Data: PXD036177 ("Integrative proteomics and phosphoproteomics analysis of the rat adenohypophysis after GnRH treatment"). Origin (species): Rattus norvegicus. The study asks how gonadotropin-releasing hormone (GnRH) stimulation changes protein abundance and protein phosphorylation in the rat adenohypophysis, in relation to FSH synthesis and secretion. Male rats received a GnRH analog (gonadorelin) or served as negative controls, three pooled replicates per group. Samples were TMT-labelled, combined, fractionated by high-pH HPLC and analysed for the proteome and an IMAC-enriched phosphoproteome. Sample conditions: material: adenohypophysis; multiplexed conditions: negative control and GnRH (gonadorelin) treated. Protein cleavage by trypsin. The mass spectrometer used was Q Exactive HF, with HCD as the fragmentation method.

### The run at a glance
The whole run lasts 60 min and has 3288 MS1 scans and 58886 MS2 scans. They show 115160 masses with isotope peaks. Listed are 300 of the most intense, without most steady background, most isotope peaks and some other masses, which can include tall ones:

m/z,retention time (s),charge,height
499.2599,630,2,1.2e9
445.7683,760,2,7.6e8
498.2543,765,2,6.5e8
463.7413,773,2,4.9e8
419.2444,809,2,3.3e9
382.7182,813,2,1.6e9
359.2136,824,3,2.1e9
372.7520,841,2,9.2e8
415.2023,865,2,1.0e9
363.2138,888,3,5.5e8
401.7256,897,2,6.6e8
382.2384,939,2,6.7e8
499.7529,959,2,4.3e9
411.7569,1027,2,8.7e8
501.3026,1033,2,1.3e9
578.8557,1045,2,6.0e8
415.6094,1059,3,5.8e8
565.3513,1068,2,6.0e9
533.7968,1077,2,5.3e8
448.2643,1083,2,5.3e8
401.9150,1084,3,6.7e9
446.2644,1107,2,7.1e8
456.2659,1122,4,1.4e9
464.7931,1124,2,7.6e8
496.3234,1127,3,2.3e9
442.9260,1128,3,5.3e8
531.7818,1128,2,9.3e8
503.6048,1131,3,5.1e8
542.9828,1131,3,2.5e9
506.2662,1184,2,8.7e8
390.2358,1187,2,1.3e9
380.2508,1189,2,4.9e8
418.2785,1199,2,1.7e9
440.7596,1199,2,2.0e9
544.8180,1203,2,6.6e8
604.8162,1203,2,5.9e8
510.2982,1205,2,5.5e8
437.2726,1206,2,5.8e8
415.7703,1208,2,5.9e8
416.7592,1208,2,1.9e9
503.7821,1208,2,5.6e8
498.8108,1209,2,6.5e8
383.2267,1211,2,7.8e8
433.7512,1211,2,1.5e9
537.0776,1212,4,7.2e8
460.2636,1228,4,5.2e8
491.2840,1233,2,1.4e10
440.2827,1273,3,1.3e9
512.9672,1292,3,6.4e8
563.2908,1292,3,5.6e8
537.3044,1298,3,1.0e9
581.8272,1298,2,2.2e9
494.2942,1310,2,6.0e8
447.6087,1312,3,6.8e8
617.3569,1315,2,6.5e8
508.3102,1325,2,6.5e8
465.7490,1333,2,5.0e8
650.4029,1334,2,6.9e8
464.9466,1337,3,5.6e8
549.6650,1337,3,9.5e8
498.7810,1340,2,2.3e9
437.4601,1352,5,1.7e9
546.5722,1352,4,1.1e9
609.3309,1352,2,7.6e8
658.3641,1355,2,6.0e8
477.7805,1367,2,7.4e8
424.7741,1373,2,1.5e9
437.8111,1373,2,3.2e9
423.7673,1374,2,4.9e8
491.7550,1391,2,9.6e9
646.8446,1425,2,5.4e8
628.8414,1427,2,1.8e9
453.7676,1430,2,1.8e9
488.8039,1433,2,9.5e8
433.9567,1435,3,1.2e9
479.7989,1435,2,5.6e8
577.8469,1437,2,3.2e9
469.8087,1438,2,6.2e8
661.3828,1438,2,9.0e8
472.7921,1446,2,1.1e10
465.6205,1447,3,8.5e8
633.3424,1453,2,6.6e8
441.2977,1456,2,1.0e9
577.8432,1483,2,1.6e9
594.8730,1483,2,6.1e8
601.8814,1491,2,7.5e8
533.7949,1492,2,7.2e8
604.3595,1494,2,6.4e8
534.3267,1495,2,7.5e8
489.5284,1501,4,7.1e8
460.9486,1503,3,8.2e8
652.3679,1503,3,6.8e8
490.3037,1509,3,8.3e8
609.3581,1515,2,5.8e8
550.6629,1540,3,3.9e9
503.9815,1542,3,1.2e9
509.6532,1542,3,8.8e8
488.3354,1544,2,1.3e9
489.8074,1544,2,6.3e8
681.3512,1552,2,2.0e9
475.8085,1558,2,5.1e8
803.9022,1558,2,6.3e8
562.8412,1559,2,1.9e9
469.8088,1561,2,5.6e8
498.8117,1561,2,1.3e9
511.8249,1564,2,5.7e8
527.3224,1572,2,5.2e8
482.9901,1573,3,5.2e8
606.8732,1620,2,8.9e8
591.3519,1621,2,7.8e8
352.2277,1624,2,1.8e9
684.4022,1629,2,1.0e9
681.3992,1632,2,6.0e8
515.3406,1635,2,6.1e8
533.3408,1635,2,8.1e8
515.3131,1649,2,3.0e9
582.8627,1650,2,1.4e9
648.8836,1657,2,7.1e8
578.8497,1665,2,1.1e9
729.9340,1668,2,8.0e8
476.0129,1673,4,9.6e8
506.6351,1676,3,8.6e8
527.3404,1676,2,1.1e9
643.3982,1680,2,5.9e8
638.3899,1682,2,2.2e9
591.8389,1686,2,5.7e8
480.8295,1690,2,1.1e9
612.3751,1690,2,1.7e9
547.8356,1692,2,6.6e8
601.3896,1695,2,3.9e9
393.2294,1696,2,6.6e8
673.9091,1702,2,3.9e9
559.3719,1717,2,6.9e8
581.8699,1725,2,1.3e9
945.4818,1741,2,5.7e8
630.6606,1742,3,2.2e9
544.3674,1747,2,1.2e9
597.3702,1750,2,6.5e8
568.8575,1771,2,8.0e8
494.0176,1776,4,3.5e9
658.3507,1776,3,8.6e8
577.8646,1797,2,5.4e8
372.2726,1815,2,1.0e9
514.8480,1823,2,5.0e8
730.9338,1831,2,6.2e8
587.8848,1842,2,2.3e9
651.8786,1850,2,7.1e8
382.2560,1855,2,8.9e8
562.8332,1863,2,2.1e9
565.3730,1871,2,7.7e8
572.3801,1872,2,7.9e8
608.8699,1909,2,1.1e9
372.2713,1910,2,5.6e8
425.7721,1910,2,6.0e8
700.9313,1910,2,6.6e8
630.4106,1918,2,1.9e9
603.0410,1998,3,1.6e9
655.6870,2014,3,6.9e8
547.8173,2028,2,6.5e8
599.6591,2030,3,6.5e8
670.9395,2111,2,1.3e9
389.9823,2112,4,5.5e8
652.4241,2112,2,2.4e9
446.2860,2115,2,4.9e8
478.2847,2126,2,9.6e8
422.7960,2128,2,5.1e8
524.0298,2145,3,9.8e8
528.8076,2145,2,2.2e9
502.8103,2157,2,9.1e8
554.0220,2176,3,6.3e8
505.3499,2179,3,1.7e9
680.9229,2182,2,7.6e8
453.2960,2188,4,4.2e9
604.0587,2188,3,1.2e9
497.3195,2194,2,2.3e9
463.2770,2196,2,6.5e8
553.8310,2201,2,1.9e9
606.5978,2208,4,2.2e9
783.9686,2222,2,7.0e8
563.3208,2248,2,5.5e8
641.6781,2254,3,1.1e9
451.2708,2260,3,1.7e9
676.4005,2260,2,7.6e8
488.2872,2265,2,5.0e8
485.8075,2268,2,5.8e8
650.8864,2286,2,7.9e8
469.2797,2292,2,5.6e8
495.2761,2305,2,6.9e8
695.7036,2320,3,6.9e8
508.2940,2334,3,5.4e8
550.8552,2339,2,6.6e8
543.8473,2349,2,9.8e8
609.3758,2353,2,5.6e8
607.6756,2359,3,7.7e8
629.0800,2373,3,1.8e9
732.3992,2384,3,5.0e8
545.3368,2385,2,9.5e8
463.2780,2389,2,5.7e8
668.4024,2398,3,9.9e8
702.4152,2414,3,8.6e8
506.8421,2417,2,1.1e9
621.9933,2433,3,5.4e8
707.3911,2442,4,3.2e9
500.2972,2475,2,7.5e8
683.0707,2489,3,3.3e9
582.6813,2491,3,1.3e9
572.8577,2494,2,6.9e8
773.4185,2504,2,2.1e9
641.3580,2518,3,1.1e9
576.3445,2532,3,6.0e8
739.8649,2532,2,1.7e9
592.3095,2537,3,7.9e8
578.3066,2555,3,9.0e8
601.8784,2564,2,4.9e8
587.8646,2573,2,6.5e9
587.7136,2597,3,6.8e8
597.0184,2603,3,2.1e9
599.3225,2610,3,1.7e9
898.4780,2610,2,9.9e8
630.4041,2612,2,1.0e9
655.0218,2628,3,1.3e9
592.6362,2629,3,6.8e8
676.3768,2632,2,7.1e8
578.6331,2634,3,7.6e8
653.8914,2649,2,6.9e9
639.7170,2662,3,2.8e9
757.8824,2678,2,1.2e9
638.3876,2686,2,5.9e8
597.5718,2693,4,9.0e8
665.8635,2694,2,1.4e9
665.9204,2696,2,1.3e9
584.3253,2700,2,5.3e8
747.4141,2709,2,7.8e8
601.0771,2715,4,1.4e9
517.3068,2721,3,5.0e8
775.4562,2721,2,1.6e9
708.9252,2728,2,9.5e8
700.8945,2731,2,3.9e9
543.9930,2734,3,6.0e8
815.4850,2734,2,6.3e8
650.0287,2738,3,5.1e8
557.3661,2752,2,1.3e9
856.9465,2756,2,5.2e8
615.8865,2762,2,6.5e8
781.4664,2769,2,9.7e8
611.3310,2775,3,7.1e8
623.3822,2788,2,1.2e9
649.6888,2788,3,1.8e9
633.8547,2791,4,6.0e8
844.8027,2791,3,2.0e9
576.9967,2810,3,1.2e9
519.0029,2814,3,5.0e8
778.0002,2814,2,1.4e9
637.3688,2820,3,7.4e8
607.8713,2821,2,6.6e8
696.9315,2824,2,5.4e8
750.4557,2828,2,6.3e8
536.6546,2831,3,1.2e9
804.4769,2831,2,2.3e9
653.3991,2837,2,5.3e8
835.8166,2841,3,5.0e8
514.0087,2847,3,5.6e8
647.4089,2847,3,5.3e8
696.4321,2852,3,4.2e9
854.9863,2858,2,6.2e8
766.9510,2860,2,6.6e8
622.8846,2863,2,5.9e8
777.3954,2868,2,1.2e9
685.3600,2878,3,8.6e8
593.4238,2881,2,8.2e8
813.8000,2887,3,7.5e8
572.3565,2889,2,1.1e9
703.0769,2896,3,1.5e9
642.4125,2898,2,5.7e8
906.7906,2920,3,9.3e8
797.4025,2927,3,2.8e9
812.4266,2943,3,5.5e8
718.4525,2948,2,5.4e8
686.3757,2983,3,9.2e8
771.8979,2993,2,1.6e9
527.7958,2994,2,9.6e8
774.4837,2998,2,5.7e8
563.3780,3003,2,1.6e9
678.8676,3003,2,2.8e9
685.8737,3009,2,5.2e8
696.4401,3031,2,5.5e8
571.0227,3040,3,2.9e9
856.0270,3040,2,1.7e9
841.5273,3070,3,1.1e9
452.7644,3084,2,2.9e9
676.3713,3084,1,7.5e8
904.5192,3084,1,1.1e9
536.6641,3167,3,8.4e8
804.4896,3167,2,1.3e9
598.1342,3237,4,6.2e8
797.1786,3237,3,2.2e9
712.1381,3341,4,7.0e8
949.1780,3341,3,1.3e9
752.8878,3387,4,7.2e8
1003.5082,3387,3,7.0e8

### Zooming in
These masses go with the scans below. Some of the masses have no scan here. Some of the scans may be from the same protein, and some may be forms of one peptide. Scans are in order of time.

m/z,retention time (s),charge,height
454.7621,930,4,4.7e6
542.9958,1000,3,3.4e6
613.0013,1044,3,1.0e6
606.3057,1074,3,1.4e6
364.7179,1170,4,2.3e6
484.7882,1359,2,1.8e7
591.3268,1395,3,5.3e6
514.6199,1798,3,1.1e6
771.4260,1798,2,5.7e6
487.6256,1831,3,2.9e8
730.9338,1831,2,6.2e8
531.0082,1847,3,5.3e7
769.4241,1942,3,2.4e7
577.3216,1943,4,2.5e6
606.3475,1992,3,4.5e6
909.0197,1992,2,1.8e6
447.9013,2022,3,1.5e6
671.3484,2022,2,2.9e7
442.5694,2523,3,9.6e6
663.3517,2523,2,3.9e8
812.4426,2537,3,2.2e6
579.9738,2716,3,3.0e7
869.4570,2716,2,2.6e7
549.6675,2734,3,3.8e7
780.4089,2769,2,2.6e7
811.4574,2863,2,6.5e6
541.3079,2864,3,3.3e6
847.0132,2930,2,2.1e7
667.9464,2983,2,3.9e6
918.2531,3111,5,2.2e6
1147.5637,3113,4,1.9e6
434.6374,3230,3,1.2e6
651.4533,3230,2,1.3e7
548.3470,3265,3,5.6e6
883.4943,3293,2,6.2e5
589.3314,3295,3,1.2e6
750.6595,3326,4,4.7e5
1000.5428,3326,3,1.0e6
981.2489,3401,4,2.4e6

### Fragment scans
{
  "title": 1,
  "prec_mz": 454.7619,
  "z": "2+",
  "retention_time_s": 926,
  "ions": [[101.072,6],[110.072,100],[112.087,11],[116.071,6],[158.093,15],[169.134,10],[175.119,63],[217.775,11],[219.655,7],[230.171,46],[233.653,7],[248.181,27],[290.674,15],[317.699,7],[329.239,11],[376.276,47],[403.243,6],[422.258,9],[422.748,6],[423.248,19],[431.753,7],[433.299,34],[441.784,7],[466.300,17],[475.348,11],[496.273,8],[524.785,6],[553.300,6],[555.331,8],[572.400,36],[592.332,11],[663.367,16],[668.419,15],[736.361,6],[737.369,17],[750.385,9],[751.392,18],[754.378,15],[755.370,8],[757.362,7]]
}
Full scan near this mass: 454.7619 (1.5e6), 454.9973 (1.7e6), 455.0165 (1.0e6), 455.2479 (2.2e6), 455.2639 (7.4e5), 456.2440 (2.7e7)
What it could be:
1) [+229.1629]-TGGFAAR	70%
2) something unlisted	30%
Fragment ions: y1 = 175.119, b4 = 592.332, b5 = 663.367, y1-NH3 = 158.093, immonium R-NH3 = 112.087, whole tag = 230.171

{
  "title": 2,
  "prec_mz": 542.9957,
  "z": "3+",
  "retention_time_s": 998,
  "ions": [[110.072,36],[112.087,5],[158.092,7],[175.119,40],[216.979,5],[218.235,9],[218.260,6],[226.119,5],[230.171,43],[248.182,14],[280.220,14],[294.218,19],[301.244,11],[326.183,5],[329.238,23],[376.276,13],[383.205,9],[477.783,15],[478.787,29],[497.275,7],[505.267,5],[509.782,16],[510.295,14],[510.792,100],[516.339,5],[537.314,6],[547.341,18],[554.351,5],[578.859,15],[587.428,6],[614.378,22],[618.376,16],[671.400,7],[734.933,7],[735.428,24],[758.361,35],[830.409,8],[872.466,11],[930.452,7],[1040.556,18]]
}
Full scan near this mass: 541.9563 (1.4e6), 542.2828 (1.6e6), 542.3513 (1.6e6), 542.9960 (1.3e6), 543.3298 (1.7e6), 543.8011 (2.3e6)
What it could be:
1) [+229.1629]-K[+229.1629]PLGSGSAAPQR	75%
2) something unlisted	25%
Fragment ions: y1 = 175.119, y9 = 830.409, y11 = 1040.556, b1 = 587.428, b1^2 = 294.218, b8^2 = 578.859, b9^2 = 614.378, y1-NH3 = 158.092, y3-NH3 = 383.205, precursor-NH3^3 = 537.314, immonium R-NH3 = 112.087, whole tag = 230.171

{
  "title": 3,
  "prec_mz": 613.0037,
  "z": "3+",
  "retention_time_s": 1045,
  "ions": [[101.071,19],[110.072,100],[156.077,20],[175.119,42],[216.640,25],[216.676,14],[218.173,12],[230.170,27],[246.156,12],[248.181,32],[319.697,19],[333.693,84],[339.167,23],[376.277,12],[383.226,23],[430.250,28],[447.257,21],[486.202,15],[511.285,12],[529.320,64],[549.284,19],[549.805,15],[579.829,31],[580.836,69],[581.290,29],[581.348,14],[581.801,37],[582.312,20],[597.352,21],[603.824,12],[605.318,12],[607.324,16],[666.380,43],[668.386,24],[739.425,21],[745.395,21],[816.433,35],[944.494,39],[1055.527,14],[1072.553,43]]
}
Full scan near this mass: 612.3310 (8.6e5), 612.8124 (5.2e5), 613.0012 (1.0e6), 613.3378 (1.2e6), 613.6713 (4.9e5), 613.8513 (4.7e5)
What it could be:
1) [+229.1629]-AEVHVQQANQQLSR	99%
Fragment ions: y1 = 175.119, y6 = 745.395, y7 = 816.433, y8 = 944.494, y9 = 1072.553, b2 = 430.250, b3 = 529.320, b4 = 666.380, b4^2 = 333.693, b5^2 = 383.226, b6^2 = 447.257, b7^2 = 511.285, b9^2 = 603.824, y9-NH3 = 1055.527, precursor-NH3^3 = 607.324, immonium Q = 101.071, immonium H = 110.072, whole tag = 230.170

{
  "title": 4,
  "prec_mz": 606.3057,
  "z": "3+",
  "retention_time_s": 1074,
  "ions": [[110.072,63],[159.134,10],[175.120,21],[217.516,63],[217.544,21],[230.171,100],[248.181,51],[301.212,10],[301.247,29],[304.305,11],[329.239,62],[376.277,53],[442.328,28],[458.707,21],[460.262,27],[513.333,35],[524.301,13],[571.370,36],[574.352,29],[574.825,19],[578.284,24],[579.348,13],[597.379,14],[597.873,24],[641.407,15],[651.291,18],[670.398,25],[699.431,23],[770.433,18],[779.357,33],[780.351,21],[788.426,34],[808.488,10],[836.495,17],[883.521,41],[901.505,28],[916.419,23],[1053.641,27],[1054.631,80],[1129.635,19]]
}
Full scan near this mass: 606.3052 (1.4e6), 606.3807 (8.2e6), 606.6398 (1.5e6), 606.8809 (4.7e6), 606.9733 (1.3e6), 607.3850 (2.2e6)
What it could be:
1) [+229.1629]-C[+57.0215]STPLLHQQC[+57.0215]TSR	80%
2) something unlisted	20%
Fragment ions: y1 = 175.120, y5 = 651.291, y6 = 779.357, y7 = 916.419, y7^2 = 458.707, b3 = 578.284, b5 = 788.426, b6 = 901.505, immonium H = 110.072, whole tag = 230.171

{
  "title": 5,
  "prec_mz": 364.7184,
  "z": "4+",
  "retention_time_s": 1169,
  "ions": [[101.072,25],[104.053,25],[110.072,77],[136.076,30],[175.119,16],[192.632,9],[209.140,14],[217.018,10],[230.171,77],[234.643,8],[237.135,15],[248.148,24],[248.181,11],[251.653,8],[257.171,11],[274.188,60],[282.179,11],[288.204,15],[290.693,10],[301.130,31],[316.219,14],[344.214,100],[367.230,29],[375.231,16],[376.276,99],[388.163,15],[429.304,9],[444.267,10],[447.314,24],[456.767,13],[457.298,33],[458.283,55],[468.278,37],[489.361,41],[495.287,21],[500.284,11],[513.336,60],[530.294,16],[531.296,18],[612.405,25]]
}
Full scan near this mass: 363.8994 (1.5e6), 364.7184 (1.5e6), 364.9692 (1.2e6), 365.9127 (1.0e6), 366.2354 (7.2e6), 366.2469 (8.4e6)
What it could be:
1) [+229.1629]-NLSYHVHK[+229.1629]	99%
Fragment ions: y1 = 376.276, y2 = 513.336, y2^2 = 257.171, y3 = 612.405, y4^2 = 375.231, y5^2 = 456.767, y6^2 = 500.284, b1 = 344.214, b2 = 457.298, a1 = 316.219, a2 = 429.304, internal HV-CO = 209.140, internal HV = 237.135, internal YH = 301.130, internal SYH = 388.163, immonium H = 110.072, immonium Y = 136.076, whole tag = 230.171

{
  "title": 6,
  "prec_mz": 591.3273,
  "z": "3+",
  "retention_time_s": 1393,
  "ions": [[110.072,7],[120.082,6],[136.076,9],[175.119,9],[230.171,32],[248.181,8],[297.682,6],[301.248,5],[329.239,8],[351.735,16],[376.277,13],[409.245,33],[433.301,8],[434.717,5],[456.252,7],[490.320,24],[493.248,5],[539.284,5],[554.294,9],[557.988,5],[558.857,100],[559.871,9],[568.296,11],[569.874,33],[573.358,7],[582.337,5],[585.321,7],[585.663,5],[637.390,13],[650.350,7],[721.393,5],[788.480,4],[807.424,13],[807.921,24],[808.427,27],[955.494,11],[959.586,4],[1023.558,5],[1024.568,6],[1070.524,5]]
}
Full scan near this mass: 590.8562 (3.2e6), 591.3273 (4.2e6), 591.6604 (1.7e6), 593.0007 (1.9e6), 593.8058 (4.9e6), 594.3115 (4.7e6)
What it could be:
1) [+229.1629]-K[+229.1629]DDASC[+57.0215]FGGK[+229.1629]	99%
Fragment ions: y1 = 376.277, y2 = 433.301, y3 = 490.320, y4 = 637.390, y7 = 955.494, y8 = 1070.524, b2^2 = 351.735, b3^2 = 409.245, b6^2 = 568.296, precursor-H2O^3 = 585.321, immonium F = 120.082, whole tag = 230.171

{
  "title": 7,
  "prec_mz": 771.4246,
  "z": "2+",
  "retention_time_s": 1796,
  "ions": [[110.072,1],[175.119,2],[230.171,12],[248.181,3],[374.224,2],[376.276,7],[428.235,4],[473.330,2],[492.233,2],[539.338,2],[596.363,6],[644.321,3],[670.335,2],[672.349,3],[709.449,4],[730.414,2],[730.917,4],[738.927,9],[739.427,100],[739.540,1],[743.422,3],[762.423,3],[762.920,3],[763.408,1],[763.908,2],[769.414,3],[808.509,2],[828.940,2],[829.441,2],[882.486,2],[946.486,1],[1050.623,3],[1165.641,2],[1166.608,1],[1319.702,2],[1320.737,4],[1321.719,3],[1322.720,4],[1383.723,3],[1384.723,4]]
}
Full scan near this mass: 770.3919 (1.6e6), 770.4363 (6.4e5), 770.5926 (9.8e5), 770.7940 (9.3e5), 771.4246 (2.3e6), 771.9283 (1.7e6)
What it could be:
1) [+229.1629]-M[+15.9949]DNQVLGYK[+229.1629]	99%
Fragment ions: y1 = 376.276, y2 = 539.338, y3 = 596.363, y4 = 709.449, y5 = 808.509, y7 = 1050.623, y8 = 1165.641, b2 = 492.233, b6 = 946.486, b2-CH4SO = 428.235, b4-CH4SO = 670.335, b6-CH4SO = 882.486, precursor-CH4SO^2 = 739.427, precursor-H2O^2 = 762.423, precursor-NH3^2 = 762.920, whole tag = 230.171

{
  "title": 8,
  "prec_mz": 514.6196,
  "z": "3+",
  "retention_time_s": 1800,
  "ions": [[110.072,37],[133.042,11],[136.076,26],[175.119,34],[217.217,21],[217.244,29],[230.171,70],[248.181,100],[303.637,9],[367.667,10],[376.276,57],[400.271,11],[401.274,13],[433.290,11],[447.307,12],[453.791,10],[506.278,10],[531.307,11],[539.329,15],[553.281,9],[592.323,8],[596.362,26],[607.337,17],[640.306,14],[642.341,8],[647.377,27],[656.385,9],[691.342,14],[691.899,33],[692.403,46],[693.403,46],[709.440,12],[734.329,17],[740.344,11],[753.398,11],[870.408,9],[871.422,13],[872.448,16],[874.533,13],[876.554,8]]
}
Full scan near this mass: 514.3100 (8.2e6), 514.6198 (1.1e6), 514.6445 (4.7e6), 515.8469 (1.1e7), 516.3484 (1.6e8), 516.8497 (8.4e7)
Same neutral mass as scan 7, in a different charge state and at about the same time. Recurring here: scan 7's y1, y2, y3 and y4.
What it could be:
1) [+229.1629]-M[+15.9949]DNQVLGYK[+229.1629]	99%
Fragment ions: y1 = 376.276, y2 = 539.329, y3 = 596.362, y4 = 709.440, b4 = 734.329, y4-NH3 = 692.403, immonium Y = 136.076, whole tag = 230.171

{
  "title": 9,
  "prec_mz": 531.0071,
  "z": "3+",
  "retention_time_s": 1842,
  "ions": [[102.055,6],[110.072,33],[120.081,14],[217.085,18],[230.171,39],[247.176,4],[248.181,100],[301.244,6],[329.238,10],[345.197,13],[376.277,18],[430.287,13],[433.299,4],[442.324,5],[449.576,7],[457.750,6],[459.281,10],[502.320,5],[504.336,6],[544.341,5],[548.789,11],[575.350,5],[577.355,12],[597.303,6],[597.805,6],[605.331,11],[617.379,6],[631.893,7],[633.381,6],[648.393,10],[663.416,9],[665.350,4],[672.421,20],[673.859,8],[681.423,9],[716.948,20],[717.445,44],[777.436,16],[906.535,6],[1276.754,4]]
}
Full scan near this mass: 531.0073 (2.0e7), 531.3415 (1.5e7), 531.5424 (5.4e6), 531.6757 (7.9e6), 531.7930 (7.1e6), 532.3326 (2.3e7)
What it could be: no confident match

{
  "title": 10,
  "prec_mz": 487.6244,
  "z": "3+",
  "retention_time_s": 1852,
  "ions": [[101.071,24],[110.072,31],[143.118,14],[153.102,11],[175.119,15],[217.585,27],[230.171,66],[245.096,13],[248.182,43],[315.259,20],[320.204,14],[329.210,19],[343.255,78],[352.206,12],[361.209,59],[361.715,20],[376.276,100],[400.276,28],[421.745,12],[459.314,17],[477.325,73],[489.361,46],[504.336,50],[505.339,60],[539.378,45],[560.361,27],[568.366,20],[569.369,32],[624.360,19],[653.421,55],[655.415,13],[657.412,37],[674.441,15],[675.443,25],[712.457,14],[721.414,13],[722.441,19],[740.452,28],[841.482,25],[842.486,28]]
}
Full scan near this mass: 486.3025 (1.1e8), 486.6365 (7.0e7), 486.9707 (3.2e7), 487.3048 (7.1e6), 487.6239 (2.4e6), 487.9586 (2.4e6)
What it could be:
1) [+229.1629]-LPVNSPM[+15.9949]TK[+229.1629]	95%
Fragment ions: y1 = 376.276, y2 = 477.325, y3 = 624.360, y4 = 721.414, y4^2 = 361.209, b1 = 343.255, b3 = 539.378, b4 = 653.421, b5 = 740.452, y2-H2O = 459.314, y3-CH4SO = 560.361, y4-CH4SO = 657.412, y4-CH4SO^2 = 329.210, y4-H2O^2 = 352.206, b5-H2O = 722.441, a1 = 315.259, a5 = 712.457, internal PM[+15.9949] = 245.096, whole tag = 230.171

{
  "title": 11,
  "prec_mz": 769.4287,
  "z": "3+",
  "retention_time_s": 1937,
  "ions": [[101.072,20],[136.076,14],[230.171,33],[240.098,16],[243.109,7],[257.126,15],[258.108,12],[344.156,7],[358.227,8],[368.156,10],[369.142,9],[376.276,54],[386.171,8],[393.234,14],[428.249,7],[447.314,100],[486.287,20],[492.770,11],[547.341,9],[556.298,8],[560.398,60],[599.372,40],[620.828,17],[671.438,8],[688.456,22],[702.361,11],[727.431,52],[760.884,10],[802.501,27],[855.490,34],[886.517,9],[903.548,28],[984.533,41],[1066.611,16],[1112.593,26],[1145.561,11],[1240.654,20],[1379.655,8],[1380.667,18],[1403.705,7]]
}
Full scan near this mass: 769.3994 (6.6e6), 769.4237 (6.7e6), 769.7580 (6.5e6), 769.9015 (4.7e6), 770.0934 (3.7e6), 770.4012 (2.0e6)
What it could be:
1) [+229.1629]-QQLQQEQQYTNQLAK[+229.1629]	90%
Fragment ions: y1 = 376.276, y2 = 447.314, y3 = 560.398, y4 = 688.456, y5 = 802.501, y6 = 903.548, y7 = 1066.611, b1 = 358.227, b2 = 486.287, b3 = 599.372, b4 = 727.431, b5 = 855.490, b6 = 984.533, b7 = 1112.593, b8 = 1240.654, b9 = 1403.705, y6-NH3 = 886.517, internal QE-H2O = 240.098, internal NQ = 243.109, internal QQ = 257.126, internal QE = 258.108, internal TNQ = 344.156, internal QQE-H2O = 368.156, internal QQE = 386.171, immonium Q = 101.072, immonium Y = 136.076, whole tag = 230.171

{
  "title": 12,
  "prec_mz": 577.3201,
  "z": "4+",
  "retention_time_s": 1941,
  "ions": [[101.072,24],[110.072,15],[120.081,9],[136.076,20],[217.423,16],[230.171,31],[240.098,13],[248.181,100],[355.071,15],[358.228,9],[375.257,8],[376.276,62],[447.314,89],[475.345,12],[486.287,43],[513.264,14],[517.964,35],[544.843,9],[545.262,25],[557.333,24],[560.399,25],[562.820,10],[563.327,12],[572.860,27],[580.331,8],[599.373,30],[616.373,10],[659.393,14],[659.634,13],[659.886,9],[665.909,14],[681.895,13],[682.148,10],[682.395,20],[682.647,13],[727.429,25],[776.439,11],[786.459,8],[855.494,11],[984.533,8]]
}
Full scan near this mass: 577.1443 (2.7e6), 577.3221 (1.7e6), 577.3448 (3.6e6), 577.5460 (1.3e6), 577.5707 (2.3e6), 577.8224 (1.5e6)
The same neutral mass as scan 11, at another charge and at about the same time. The peaks in common include scan 11's b2, b3, b4, b5, b6, y1, y2 and y3.
What it could be:
1) [+229.1629]-QQLQQEQQYTNQLAK[+229.1629]	99%
Fragment ions: y1 = 376.276, y2 = 447.314, y3 = 560.399, b1 = 358.228, b2 = 486.287, b3 = 599.373, b4 = 727.429, b5 = 855.494, b6 = 984.533, immonium Q = 101.072, immonium Y = 136.076, whole tag = 230.171

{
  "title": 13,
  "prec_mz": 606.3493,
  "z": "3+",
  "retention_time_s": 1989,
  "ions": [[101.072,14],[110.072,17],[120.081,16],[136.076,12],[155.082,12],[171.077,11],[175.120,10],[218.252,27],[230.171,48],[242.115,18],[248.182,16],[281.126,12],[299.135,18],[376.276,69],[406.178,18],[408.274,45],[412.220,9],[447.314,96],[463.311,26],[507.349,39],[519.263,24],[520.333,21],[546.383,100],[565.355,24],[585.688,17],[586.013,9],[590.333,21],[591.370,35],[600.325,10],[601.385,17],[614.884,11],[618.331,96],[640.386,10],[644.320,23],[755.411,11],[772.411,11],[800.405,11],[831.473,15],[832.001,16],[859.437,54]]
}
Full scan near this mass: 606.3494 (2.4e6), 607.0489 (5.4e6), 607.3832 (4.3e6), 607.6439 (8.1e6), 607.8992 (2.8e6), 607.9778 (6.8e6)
What it could be:
1) [+229.1629]-DSSVPGSPSNIVAK[+229.1629] picked at isotope +1	99%
Fragment ions: y1 = 376.276, y2 = 447.314, y3 = 546.383, b3 = 519.263, b4 = 618.331, b6 = 772.411, b7 = 859.437, y11-H2O^2 = 640.386, a4 = 590.333, internal PG = 155.082, internal PGS = 242.115, internal PSN-H2O = 281.126, internal PSN = 299.135, internal PSNI = 412.220, whole tag = 230.171

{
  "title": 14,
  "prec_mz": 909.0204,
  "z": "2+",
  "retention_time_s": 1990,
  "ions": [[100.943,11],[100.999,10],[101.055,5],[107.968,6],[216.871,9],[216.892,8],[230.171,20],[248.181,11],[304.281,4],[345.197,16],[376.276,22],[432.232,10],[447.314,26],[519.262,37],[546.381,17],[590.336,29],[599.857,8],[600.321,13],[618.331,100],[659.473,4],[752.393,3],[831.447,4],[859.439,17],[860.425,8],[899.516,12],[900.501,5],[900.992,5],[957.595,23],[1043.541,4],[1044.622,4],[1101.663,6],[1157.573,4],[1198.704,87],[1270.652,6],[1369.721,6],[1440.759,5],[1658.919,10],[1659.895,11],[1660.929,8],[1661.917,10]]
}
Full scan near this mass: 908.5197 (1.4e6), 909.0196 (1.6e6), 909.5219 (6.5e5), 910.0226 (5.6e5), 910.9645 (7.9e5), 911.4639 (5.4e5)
What it could be:
1) [+229.1629]-DSSVPGSPSNIVAK[+229.1629] picked at isotope +1	99%
Fragment ions: y1 = 376.276, y2 = 447.314, y3 = 546.381, y4 = 659.473, y7 = 957.595, y8 = 1044.622, y9 = 1101.663, y10 = 1198.704, y10^2 = 599.857, b1 = 345.197, b2 = 432.232, b3 = 519.262, b4 = 618.331, b7 = 859.439, b10 = 1157.573, b11 = 1270.652, b12 = 1369.721, b13 = 1440.759, b4-H2O = 600.321, a4 = 590.336, a7 = 831.447, precursor-H2O^2 = 899.516, whole tag = 230.171

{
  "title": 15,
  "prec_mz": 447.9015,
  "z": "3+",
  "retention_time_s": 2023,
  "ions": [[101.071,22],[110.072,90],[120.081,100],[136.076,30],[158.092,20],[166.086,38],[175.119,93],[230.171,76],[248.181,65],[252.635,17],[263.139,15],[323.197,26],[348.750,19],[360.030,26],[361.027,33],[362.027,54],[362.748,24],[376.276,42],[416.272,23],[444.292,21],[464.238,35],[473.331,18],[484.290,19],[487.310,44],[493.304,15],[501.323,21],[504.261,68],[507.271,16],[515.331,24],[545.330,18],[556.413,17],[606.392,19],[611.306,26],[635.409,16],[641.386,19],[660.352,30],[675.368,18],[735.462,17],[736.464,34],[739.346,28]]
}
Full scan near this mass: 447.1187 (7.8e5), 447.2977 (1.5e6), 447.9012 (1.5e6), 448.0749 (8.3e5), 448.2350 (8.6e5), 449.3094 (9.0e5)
What it could be:
1) [+229.1629]-SM[+15.9949]FAGVPTMR	99%
Fragment ions: y1 = 175.119, y4 = 504.261, y4^2 = 252.635, y6 = 660.352, b2 = 464.238, b3 = 611.306, y1-NH3 = 158.092, b5-CH4SO = 675.368, immonium F = 120.081, whole tag = 230.171

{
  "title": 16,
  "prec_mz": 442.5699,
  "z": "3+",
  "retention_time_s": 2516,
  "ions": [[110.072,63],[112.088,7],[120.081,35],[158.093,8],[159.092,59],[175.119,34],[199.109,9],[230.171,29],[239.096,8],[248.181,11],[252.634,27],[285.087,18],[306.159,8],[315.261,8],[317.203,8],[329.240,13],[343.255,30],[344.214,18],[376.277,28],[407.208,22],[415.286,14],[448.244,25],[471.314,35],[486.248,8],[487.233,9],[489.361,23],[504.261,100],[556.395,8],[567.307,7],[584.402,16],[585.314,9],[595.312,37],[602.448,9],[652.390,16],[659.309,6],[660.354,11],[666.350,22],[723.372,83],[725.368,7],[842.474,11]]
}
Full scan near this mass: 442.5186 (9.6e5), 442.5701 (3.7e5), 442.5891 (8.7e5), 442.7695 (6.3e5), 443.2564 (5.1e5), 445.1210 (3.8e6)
Relative to scan 15, the neutral mass is about 15.99 Da lighter. Recurring here: scan 15's y1, y4, y4^2 and y6. Shifted by that mass: scan 15's b2 to 448.244, b3 to 595.312.
What it could be:
1) [+229.1629]-SMFAGVPTMR	99%
Fragment ions: y1 = 175.119, y2 = 306.159, y3 = 407.208, y4 = 504.261, y4^2 = 252.634, y6 = 660.354, b1 = 317.203, b2 = 448.244, b3 = 595.312, b4 = 666.350, b5 = 723.372, y1-NH3 = 158.093, y4-H2O = 486.248, y4-NH3 = 487.233, y5-H2O = 585.314, internal PT = 199.109, immonium R-NH3 = 112.088, immonium F = 120.081, whole tag = 230.171

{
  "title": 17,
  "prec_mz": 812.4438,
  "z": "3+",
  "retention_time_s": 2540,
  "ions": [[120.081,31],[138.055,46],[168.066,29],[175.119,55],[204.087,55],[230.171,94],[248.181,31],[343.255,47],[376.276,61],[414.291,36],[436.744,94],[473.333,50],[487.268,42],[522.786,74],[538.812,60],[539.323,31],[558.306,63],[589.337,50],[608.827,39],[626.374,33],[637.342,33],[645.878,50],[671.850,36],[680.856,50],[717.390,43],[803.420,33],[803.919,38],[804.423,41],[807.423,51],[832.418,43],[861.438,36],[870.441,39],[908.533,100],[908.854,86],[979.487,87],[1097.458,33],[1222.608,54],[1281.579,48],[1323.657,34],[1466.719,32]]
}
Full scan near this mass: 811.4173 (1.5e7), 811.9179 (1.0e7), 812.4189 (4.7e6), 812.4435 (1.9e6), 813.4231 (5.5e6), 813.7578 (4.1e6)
What it could be:
1) [+229.1629]-K[+229.1629]YNPDTLFQDESYK[+229.1629]	90%
Fragment ions: y1 = 376.276, y3 = 626.374, y5 = 870.441, b5^2 = 538.812, b6^2 = 589.337, b7^2 = 645.878, immonium F = 120.081, whole tag = 230.171
Likely interfering peptide: [+229.1629]-RGTGGVDTAATGSVFDISNLDR/3 at m/z 813.42, with y1 = 175.119, y6 = 717.390, y7 = 832.418, y8 = 979.487, y11 = 1222.608, y12 = 1323.657

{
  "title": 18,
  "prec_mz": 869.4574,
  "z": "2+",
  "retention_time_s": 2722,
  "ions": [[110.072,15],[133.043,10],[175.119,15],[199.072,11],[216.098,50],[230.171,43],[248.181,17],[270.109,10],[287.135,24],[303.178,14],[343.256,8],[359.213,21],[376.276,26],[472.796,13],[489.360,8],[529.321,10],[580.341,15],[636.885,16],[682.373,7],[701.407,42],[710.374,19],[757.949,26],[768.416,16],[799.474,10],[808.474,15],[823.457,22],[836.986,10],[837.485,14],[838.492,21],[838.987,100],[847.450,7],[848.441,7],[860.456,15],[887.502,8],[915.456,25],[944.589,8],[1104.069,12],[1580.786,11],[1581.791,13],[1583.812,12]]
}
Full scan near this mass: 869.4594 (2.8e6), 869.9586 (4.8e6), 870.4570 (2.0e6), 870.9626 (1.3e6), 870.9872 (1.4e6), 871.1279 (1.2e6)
What it could be:
1) [+229.1629]-EFGFLPTTPSEQR	90%
Fragment ions: y1 = 175.119, y2 = 303.178, y8 = 915.456, b1 = 359.213, b4 = 710.374, b5 = 823.457, a4 = 682.373, precursor-H2O^2 = 860.456, whole tag = 230.171

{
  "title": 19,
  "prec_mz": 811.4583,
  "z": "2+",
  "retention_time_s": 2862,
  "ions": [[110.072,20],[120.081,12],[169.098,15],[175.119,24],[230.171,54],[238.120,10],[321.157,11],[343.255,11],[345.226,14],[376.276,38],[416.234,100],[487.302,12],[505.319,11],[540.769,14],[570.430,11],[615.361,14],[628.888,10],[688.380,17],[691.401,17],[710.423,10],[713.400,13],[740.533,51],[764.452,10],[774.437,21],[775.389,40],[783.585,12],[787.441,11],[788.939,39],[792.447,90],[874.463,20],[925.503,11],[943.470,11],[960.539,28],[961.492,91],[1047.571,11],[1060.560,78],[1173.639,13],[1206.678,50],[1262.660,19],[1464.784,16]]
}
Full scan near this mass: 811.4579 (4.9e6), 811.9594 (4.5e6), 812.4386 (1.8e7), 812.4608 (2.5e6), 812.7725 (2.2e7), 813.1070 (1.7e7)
What it could be:
1) [+229.1629]-ADPALC[+57.0215]FLEK[+229.1629]	90%
Fragment ions: y1 = 376.276, y2 = 505.319, y5 = 925.503, y8 = 1206.678, b2 = 416.234, immonium F = 120.081, whole tag = 230.171

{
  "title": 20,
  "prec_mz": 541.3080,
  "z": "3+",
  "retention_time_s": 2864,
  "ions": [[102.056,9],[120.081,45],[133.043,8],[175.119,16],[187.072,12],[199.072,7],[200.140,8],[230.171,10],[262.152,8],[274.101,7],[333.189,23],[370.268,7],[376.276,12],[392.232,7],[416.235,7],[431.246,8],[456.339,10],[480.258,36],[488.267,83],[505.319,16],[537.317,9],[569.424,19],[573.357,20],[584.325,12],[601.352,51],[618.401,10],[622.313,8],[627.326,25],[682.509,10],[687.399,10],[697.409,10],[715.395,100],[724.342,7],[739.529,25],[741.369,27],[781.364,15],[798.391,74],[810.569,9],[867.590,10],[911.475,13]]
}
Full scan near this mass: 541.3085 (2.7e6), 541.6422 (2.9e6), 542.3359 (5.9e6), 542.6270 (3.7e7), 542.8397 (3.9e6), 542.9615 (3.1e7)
Same neutral mass as scan 19, at another charge and at about the same time. Recurring here: scan 19's b2, y1 and y2.
What it could be:
1) [+229.1629]-ADPALC[+57.0215]FLEK[+229.1629]	90%
Fragment ions: y1 = 376.276, y2 = 505.319, y3 = 618.401, b2 = 416.235, b4 = 584.325, b5 = 697.409, immonium E = 102.056, immonium F = 120.081, immonium C(cam) = 133.043, whole tag = 230.171

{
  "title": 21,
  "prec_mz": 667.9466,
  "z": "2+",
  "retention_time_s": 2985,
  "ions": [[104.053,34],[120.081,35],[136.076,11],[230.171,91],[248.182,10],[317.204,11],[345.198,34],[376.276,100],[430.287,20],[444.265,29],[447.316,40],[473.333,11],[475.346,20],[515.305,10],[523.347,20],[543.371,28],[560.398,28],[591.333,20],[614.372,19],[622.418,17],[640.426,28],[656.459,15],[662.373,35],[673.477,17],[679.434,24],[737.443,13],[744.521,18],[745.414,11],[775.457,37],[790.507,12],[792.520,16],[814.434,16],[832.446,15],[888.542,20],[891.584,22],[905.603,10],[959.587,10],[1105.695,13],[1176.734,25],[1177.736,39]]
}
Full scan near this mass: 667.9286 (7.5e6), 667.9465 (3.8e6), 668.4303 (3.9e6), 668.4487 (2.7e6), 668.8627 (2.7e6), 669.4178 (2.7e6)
What it could be:
1) [+229.1629]-SLLIGVFK[+229.1629]	99%
Fragment ions: y1 = 376.276, y2 = 523.347, y3 = 622.418, y4 = 679.434, y5 = 792.520, y6 = 905.603, b1 = 317.204, b2 = 430.287, b3 = 543.371, b4 = 656.459, immonium F = 120.081, whole tag = 230.171
Likely interfering peptide: [+229.1629]-DVFALIAK[+229.1629]/2 at m/z 667.93, with b2 = 444.265, y2 = 447.316, y3 = 560.398, b3 = 591.333, b4 = 662.373, y5 = 744.521, b5 = 775.457, b6 = 888.542, y6 = 891.584

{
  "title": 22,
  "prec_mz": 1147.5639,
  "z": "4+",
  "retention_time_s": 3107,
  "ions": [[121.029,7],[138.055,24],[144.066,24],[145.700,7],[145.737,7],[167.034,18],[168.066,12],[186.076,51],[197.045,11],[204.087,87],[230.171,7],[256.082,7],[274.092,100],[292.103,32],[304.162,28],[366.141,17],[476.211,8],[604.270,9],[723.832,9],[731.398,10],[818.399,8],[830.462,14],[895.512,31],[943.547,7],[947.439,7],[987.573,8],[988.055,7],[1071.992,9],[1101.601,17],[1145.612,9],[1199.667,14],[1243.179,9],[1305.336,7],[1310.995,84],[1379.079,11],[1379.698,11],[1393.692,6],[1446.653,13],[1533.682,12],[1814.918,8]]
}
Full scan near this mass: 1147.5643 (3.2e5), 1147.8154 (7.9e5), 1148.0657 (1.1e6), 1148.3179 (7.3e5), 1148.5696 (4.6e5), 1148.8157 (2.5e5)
What it could be:
1) [+229.1629]-C[+57.0215]VLEVISDSLSK[+229.1629]PSPMPVSPEC[+57.0215]LETLQGDER plus O-linked sugar of composition HexNAc1Hex1NeuAc1 (+656.228 Da), site not determined	90%
Fragment ions: y2 = 304.162, y4 = 476.211, y5 = 604.270, y7 = 818.399, y8 = 947.439, y12 = 1446.653, y12^2 = 723.832, y13 = 1533.682, y23^2 = 1393.692, b4 = 731.398, b5 = 830.462, b6 = 943.547, b8 = 1145.612, b12^2 = 895.512, b16^2 = 1101.601, b18^2 = 1199.667, b19^2 = 1243.179, oxonium HexNAc fragment = 138.055, oxonium HexNAc fragment = 144.066, oxonium HexNAc-2H2O = 168.066, oxonium HexNAc-H2O = 186.076, oxonium HexNAc = 204.087, oxonium NeuAc-H2O = 274.092, oxonium NeuAc = 292.103, oxonium HexHexNAc = 366.141, Y0^3 = 1310.995, whole tag = 230.171

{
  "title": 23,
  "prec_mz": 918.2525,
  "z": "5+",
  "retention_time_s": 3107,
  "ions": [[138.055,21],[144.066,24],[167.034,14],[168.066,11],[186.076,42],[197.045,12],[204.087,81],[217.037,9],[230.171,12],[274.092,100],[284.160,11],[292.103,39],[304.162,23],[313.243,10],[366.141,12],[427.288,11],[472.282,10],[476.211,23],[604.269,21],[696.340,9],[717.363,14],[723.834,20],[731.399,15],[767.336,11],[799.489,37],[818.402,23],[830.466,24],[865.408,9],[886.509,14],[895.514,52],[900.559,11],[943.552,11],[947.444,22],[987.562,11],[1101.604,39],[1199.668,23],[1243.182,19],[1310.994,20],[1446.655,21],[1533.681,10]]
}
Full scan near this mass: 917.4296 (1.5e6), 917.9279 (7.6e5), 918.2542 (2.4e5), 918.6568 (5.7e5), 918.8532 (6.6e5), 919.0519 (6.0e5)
What it could be:
1) [+229.1629]-C[+57.0215]VLEVISDSLSK[+229.1629]PSPMPVSPEC[+57.0215]LETLQGDER and O-linked sugar of composition HexNAc1Hex1NeuAc1 (+656.228 Da), position not fixed by the fragments	90%
Fragment ions: y2 = 304.162, y4 = 476.211, y5 = 604.269, y7 = 818.402, y8 = 947.444, y12 = 1446.655, y12^2 = 723.834, y13 = 1533.681, y15^2 = 865.408, b4 = 731.399, b5 = 830.466, b6 = 943.552, b12^2 = 895.514, b14^2 = 987.562, b16^2 = 1101.604, b18^2 = 1199.668, b19^2 = 1243.182, b12-H2O^2 = 886.509, oxonium HexNAc fragment = 138.055, oxonium HexNAc fragment = 144.066, oxonium HexNAc-2H2O = 168.066, oxonium HexNAc-H2O = 186.076, oxonium HexNAc = 204.087, oxonium NeuAc-H2O = 274.092, oxonium NeuAc = 292.103, oxonium HexHexNAc = 366.141, Y0^3 = 1310.994, internal PVS = 284.160, whole tag = 230.171

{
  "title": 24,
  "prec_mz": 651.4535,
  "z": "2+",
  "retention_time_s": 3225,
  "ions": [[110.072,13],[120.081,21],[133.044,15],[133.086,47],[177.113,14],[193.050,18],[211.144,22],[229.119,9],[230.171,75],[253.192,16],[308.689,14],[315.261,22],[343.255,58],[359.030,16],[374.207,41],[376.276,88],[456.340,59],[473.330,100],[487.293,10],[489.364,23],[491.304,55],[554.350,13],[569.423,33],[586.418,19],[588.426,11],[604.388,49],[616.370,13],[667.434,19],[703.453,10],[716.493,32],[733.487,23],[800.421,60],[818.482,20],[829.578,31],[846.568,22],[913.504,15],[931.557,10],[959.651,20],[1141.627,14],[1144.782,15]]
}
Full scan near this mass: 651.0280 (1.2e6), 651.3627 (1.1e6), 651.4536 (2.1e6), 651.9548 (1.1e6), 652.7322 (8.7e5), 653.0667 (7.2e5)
What it could be:
1) [+229.1629]-ILFLLPK[+229.1629]	35%
2) [+229.1629]-IFLLLPK[+229.1629]	15%
3) [+229.1629]-IFLILPK[+229.1629]	15%
4) [+229.1629]-LFILLPK[+229.1629]	15%
5) something unlisted	20%
Fragment ions (top candidate): y1 = 376.276, y2 = 473.330, y3 = 586.418, y5 = 846.568, y6 = 959.651, b1 = 343.255, b2 = 456.340, b4 = 716.493, b5 = 829.578, a1 = 315.261, internal LP = 211.144, immonium F = 120.081, whole tag = 230.171

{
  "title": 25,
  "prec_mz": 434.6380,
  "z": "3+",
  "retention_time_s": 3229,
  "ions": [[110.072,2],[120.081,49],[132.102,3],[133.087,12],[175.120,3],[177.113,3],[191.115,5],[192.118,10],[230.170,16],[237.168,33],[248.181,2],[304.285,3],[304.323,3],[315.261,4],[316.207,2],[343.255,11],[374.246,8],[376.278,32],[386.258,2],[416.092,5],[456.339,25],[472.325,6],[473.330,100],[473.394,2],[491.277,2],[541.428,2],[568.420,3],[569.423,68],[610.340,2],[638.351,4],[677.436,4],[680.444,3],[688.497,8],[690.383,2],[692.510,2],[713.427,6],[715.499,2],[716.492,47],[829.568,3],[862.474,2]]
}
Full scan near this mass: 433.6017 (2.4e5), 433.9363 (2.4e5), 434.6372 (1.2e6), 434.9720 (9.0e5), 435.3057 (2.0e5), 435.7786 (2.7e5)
What it could be:
1) [+229.1629]-IFLLLPK[+229.1629]	25%
2) [+229.1629]-IFLILPK[+229.1629]	25%
3) [+229.1629]-LFILLPK[+229.1629]	25%
4) something unlisted	25%
The I/L forms fit the peaks equally well.
Fragment ions (top candidate): y1 = 376.278, y2 = 473.330, y2^2 = 237.168, b1 = 343.255, b4 = 716.492, a1 = 315.261, a4 = 688.497, internal FLL = 374.246, immonium F = 120.081, whole tag = 230.170

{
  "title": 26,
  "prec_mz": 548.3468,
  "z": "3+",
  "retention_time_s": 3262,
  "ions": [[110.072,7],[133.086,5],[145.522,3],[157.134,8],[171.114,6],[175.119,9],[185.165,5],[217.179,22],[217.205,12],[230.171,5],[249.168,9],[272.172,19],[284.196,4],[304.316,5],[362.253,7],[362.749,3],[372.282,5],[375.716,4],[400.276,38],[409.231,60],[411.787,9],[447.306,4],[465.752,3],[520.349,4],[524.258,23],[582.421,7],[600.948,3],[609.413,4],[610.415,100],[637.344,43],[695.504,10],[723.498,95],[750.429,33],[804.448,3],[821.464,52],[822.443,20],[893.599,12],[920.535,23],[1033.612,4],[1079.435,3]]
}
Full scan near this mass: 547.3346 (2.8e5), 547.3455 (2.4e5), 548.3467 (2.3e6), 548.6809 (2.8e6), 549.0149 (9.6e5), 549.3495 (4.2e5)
What it could be:
1) [+229.1629]-GLPLLVALLDHPR	99%
Fragment ions: y1 = 175.119, y2 = 272.172, y3 = 409.231, y4 = 524.258, y5 = 637.344, y6 = 750.429, y6^2 = 375.716, y7 = 821.464, y8 = 920.535, y9 = 1033.612, b2 = 400.276, b4 = 610.415, b5 = 723.498, b7 = 893.599, a2 = 372.282, a4 = 582.421, a5 = 695.504, internal VA = 171.114, internal LVA = 284.196, immonium H = 110.072, whole tag = 230.171

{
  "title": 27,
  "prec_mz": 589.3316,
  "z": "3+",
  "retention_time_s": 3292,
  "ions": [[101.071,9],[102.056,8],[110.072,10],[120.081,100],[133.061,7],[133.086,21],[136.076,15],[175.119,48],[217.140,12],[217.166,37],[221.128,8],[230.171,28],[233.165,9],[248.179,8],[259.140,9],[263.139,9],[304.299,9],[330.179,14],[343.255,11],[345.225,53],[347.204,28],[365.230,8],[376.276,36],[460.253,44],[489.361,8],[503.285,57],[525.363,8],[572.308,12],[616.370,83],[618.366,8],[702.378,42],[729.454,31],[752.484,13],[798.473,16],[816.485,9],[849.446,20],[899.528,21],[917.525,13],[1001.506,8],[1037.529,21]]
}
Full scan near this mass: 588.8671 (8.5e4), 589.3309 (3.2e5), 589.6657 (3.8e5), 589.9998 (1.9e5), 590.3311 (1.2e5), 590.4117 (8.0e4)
What it could be:
1) [+229.1629]-LC[+57.0215]LISTFLEDGIR	99%
Fragment ions: y1 = 175.119, y3 = 345.225, y4 = 460.253, y6 = 702.378, y7 = 849.446, y9 = 1037.529, b1 = 343.255, b2 = 503.285, b3 = 616.370, b4 = 729.454, b5 = 816.485, b5-H2O = 798.473, b6-H2O = 899.528, immonium E = 102.056, immonium F = 120.081, whole tag = 230.171

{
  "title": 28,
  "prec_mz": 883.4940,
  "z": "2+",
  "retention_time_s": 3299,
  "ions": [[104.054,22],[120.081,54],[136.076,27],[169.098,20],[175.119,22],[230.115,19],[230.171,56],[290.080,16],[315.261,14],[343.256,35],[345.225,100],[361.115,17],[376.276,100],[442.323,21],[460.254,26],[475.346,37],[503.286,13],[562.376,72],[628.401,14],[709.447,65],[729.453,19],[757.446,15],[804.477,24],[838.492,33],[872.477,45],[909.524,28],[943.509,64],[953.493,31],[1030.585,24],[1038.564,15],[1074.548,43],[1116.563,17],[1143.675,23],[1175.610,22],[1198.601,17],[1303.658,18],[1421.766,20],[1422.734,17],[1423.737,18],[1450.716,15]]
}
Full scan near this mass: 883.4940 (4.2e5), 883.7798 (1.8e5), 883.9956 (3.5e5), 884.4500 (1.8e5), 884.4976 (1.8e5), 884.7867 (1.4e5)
The same neutral mass as scan 27, in a different charge state and at about the same time. The peaks in common include that scan's b1, b2, b4, y1, y3 and y4.
What it could be:
1) [+229.1629]-LC[+57.0215]LISTFLEDGIR	99%
Fragment ions: y1 = 175.119, y3 = 345.225, y4 = 460.254, y12 = 1423.737, b1 = 343.256, b2 = 503.286, b4 = 729.453, b10 = 1421.766, a1 = 315.261, immonium F = 120.081, whole tag = 230.171
Likely interfering peptide: [+229.1629]-LVWEDAMTQFC[+57.0215]EAEFSVK[+229.1629]/3 at m/z 883.45, with y1 = 376.276, b2 = 442.323, y2 = 475.346, y3 = 562.376, b3 = 628.401, y4 = 709.447, b4 = 757.446, y5 = 838.492, b5 = 872.477, y6 = 909.524, b6 = 943.509, y7 = 1038.564, b7 = 1074.548, y8 = 1198.601, b9 = 1303.658

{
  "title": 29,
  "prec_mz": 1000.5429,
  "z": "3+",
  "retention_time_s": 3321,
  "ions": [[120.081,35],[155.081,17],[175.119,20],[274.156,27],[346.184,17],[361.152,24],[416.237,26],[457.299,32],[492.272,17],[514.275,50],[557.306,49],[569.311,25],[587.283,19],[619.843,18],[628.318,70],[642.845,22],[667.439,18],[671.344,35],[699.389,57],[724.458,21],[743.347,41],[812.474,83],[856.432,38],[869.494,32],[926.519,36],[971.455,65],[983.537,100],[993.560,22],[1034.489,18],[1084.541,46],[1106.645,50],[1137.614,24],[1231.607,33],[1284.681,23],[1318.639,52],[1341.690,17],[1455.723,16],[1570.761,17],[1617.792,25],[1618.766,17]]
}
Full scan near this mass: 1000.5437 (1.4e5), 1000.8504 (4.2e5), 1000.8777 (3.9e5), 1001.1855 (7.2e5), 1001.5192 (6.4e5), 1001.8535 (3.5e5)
What it could be:
1) [+229.1629]-QVPLGPDGLPLLDGGPPLGSFADGPLDR	90%
Fragment ions: y1 = 175.119, y5 = 557.306, y10 = 1034.489, y13 = 1341.690, y13^2 = 671.344, y15 = 1455.723, y16 = 1570.761, b2 = 457.299, b4 = 667.439, b5 = 724.458, b8 = 993.560, b9 = 1106.645, immonium F = 120.081
Likely interfering peptide: [+229.1629]-GEPSVIGGGPGFVADLSFLDLDNPAGNR/3 at m/z 1000.85, with y3 = 346.184, b2 = 416.237, y5 = 514.275, y6 = 628.318, b5 = 699.389, y7 = 743.347, b6 = 812.474, y8 = 856.432, b7 = 869.494, b8 = 926.519, y9 = 971.455, b9 = 983.537, y10 = 1084.541, b11 = 1137.614, y11 = 1231.607, b12 = 1284.681, y12 = 1318.639, y15 = 1617.792

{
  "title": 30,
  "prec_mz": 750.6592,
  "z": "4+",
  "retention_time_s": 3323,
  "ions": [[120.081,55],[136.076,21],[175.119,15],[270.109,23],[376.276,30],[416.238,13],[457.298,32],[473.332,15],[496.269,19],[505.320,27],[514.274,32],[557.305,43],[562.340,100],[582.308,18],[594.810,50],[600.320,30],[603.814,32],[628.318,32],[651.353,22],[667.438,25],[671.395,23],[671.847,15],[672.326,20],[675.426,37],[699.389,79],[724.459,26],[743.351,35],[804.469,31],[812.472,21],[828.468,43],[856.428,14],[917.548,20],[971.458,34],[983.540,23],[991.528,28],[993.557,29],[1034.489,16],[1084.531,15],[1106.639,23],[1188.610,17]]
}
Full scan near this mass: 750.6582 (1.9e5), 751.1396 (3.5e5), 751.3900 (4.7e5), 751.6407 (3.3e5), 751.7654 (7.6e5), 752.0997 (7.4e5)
The same neutral mass as scan 29, at another charge and at about the same time. The peaks in common include that scan's b2, b4, b5, b8, b9, y1, y5 and y10.
What it could be:
1) [+229.1629]-QVPLGPDGLPLLDGGPPLGSFADGPLDR	90%
Fragment ions: y1 = 175.119, y5 = 557.305, y6 = 672.326, y10 = 1034.489, b2 = 457.298, b4 = 667.438, b5 = 724.459, b8 = 993.557, b9 = 1106.639, internal GPD = 270.109, immonium F = 120.081
Likely interfering peptide: [+229.1629]-GEPSVIGGGPGFVADLSFLDLDNPAGNR/4 at m/z 750.89, with b2 = 416.238, y5 = 514.274, b4 = 600.320, y6 = 628.318, b5 = 699.389, b6 = 812.472, y8 = 856.428, y9 = 971.458, b9 = 983.540

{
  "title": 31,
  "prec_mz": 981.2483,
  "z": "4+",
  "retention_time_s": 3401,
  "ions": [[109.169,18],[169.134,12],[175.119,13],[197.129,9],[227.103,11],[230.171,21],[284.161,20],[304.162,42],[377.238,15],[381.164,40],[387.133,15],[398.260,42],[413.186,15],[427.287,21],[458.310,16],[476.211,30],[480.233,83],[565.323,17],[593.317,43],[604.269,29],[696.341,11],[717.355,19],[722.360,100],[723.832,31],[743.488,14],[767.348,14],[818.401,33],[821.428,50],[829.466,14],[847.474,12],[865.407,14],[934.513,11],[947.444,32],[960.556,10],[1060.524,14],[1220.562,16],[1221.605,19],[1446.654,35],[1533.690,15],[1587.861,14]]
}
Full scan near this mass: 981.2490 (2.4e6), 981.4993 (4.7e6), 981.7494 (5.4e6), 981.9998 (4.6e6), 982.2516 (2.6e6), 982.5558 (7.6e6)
What it could be:
1) [+229.1629]-C[+47.9847]VLEVISDSLSK[+229.1629]PSPMPVSPEC[+57.0215]LETLQGDER	90%
Fragment ions: y1 = 175.119, y2 = 304.162, y4 = 476.211, y5 = 604.269, y6 = 717.355, y7 = 818.401, y8 = 947.444, y9 = 1060.524, y10 = 1220.562, y12 = 1446.654, y12^2 = 723.832, y13 = 1533.690, y13^2 = 767.348, y15^2 = 865.407, b1 = 381.164, b2 = 480.233, b3 = 593.317, b4 = 722.360, b5 = 821.428, b6 = 934.513, a3 = 565.323, internal PV-CO = 169.134, internal PV = 197.129, internal PE = 227.103, internal PVS = 284.161, internal PEC[+57.0215] = 387.133, internal PSPM = 413.186, whole tag = 230.171

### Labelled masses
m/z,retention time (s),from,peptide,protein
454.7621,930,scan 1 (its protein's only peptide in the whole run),[+229.1629]-TGGFAAR (uncertain),"Ccdc59, if the peptide is right (rests on one peptide)"
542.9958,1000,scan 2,[+229.1629]-K[+229.1629]PLGSGSAAPQR (uncertain),"Mapre1, if the peptide is right"
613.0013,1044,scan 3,[+229.1629]-AEVHVQQANQQLSR,Stx7
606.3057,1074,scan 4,[+229.1629]-C[+57.0215]STPLLHQQC[+57.0215]TSR (uncertain),"Chd8, if the peptide is right"
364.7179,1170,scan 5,[+229.1629]-NLSYHVHK[+229.1629],Arvcf
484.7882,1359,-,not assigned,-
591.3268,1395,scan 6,[+229.1629]-K[+229.1629]DDASC[+57.0215]FGGK[+229.1629],Arvcf
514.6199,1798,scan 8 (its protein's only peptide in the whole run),[+229.1629]-M[+15.9949]DNQVLGYK[+229.1629],Dmtn (rests on one peptide)
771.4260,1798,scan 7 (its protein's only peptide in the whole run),[+229.1629]-M[+15.9949]DNQVLGYK[+229.1629],Dmtn (rests on one peptide)
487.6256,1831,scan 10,[+229.1629]-LPVNSPM[+15.9949]TK[+229.1629],Chga
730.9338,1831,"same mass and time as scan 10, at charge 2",[+229.1629]-LPVNSPM[+15.9949]TK[+229.1629],Chga
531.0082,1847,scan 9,not assigned,-
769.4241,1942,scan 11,[+229.1629]-QQLQQEQQYTNQLAK[+229.1629],Stx7
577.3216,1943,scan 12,[+229.1629]-QQLQQEQQYTNQLAK[+229.1629],Stx7
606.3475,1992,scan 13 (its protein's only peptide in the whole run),[+229.1629]-DSSVPGSPSNIVAK[+229.1629] picked at isotope +1,Dmtn (rests on one peptide)
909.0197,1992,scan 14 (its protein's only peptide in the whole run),[+229.1629]-DSSVPGSPSNIVAK[+229.1629] picked at isotope +1,Dmtn (rests on one peptide)
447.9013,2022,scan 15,[+229.1629]-SM[+15.9949]FAGVPTMR,Surf4
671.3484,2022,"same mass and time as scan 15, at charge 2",[+229.1629]-SM[+15.9949]FAGVPTMR,Surf4
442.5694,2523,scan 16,[+229.1629]-SMFAGVPTMR,Surf4
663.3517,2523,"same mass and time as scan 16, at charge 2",[+229.1629]-SMFAGVPTMR,Surf4
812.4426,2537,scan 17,[+229.1629]-K[+229.1629]YNPDTLFQDESYK[+229.1629],Chd8
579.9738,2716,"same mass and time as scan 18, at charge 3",[+229.1629]-EFGFLPTTPSEQR,Stx7
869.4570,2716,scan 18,[+229.1629]-EFGFLPTTPSEQR,Stx7
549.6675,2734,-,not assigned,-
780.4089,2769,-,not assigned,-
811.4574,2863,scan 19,[+229.1629]-ADPALC[+57.0215]FLEK[+229.1629],Chd8 (or a close relative)
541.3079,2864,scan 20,[+229.1629]-ADPALC[+57.0215]FLEK[+229.1629],Chd8 (or a close relative)
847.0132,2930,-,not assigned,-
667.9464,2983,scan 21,[+229.1629]-SLLIGVFK[+229.1629],Chd8 (or a close relative)
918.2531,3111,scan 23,[+229.1629]-C[+57.0215]VLEVISDSLSK[+229.1629]PSPMPVSPEC[+57.0215]LETLQGDER with O-linked sugar of composition HexNAc1Hex1NeuAc1 (+656.228 Da); the site is not settled,Chga
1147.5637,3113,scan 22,[+229.1629]-C[+57.0215]VLEVISDSLSK[+229.1629]PSPMPVSPEC[+57.0215]LETLQGDER + O-linked sugar of composition HexNAc1Hex1NeuAc1 (+656.228 Da) (site open),Chga
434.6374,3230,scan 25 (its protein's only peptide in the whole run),[+229.1629]-IFLLLPK[+229.1629] (only a guess),"RCG37576 (A6K819), if the peptide is right (rests on one peptide)"
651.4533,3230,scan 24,[+229.1629]-ILFLLPK[+229.1629] (only a guess),-
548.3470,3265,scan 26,[+229.1629]-GLPLLVALLDHPR,Arvcf
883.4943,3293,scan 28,[+229.1629]-LC[+57.0215]LISTFLEDGIR,Surf4
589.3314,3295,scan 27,[+229.1629]-LC[+57.0215]LISTFLEDGIR,Surf4
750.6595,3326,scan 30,[+229.1629]-QVPLGPDGLPLLDGGPPLGSFADGPLDR,Arvcf
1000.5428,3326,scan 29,[+229.1629]-QVPLGPDGLPLLDGGPPLGSFADGPLDR,Arvcf
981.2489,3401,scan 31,[+229.1629]-C[+47.9847]VLEVISDSLSK[+229.1629]PSPMPVSPEC[+57.0215]LETLQGDER,Chga

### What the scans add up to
- Scans 3, 11, 12 and 18: 3 peptides of Syntaxin-7 (Stx7, O70257). These scans cover residues 50-64, 72-84 and 213-226 of its 261 residues.
- Scans 5, 6, 26, 29 and 30: 4 peptides of Splicing regulator ARVCF (Arvcf, B4F7F3). These scans cover residues 139-166, 402-414, 578-585 and 612-621 of its 973 residues.
- Scans 7, 8, 13 and 14: 2 peptides of Dematin actin binding protein (Dmtn, A0A8I6AT61). These scans cover residues 20-42 of its 405 residues.
- Scans 10, 22, 23 and 31: 2 peptides of Chromogranin-A (Chga, P10354). These scans cover residues 19-27 and 35-65 of its 466 residues.
- Scans 15, 16, 27 and 28: 2 peptides of Surfeit locus protein 1 (Surf4, A0A8L2UMZ7). These scans cover residues 34-46 and 143-152 of its 741 residues.
- Scans 17, 19, 20 and 21: 3 peptides of Chromodomain-helicase-DNA-binding protein 8 (Chd8, Q9JIX5). These scans cover residues 1554-1567, 1632-1639 and 1650-1659 of its 2581 residues. 2 of the peptides could also come from a close relative. Scan 4 may belong here too.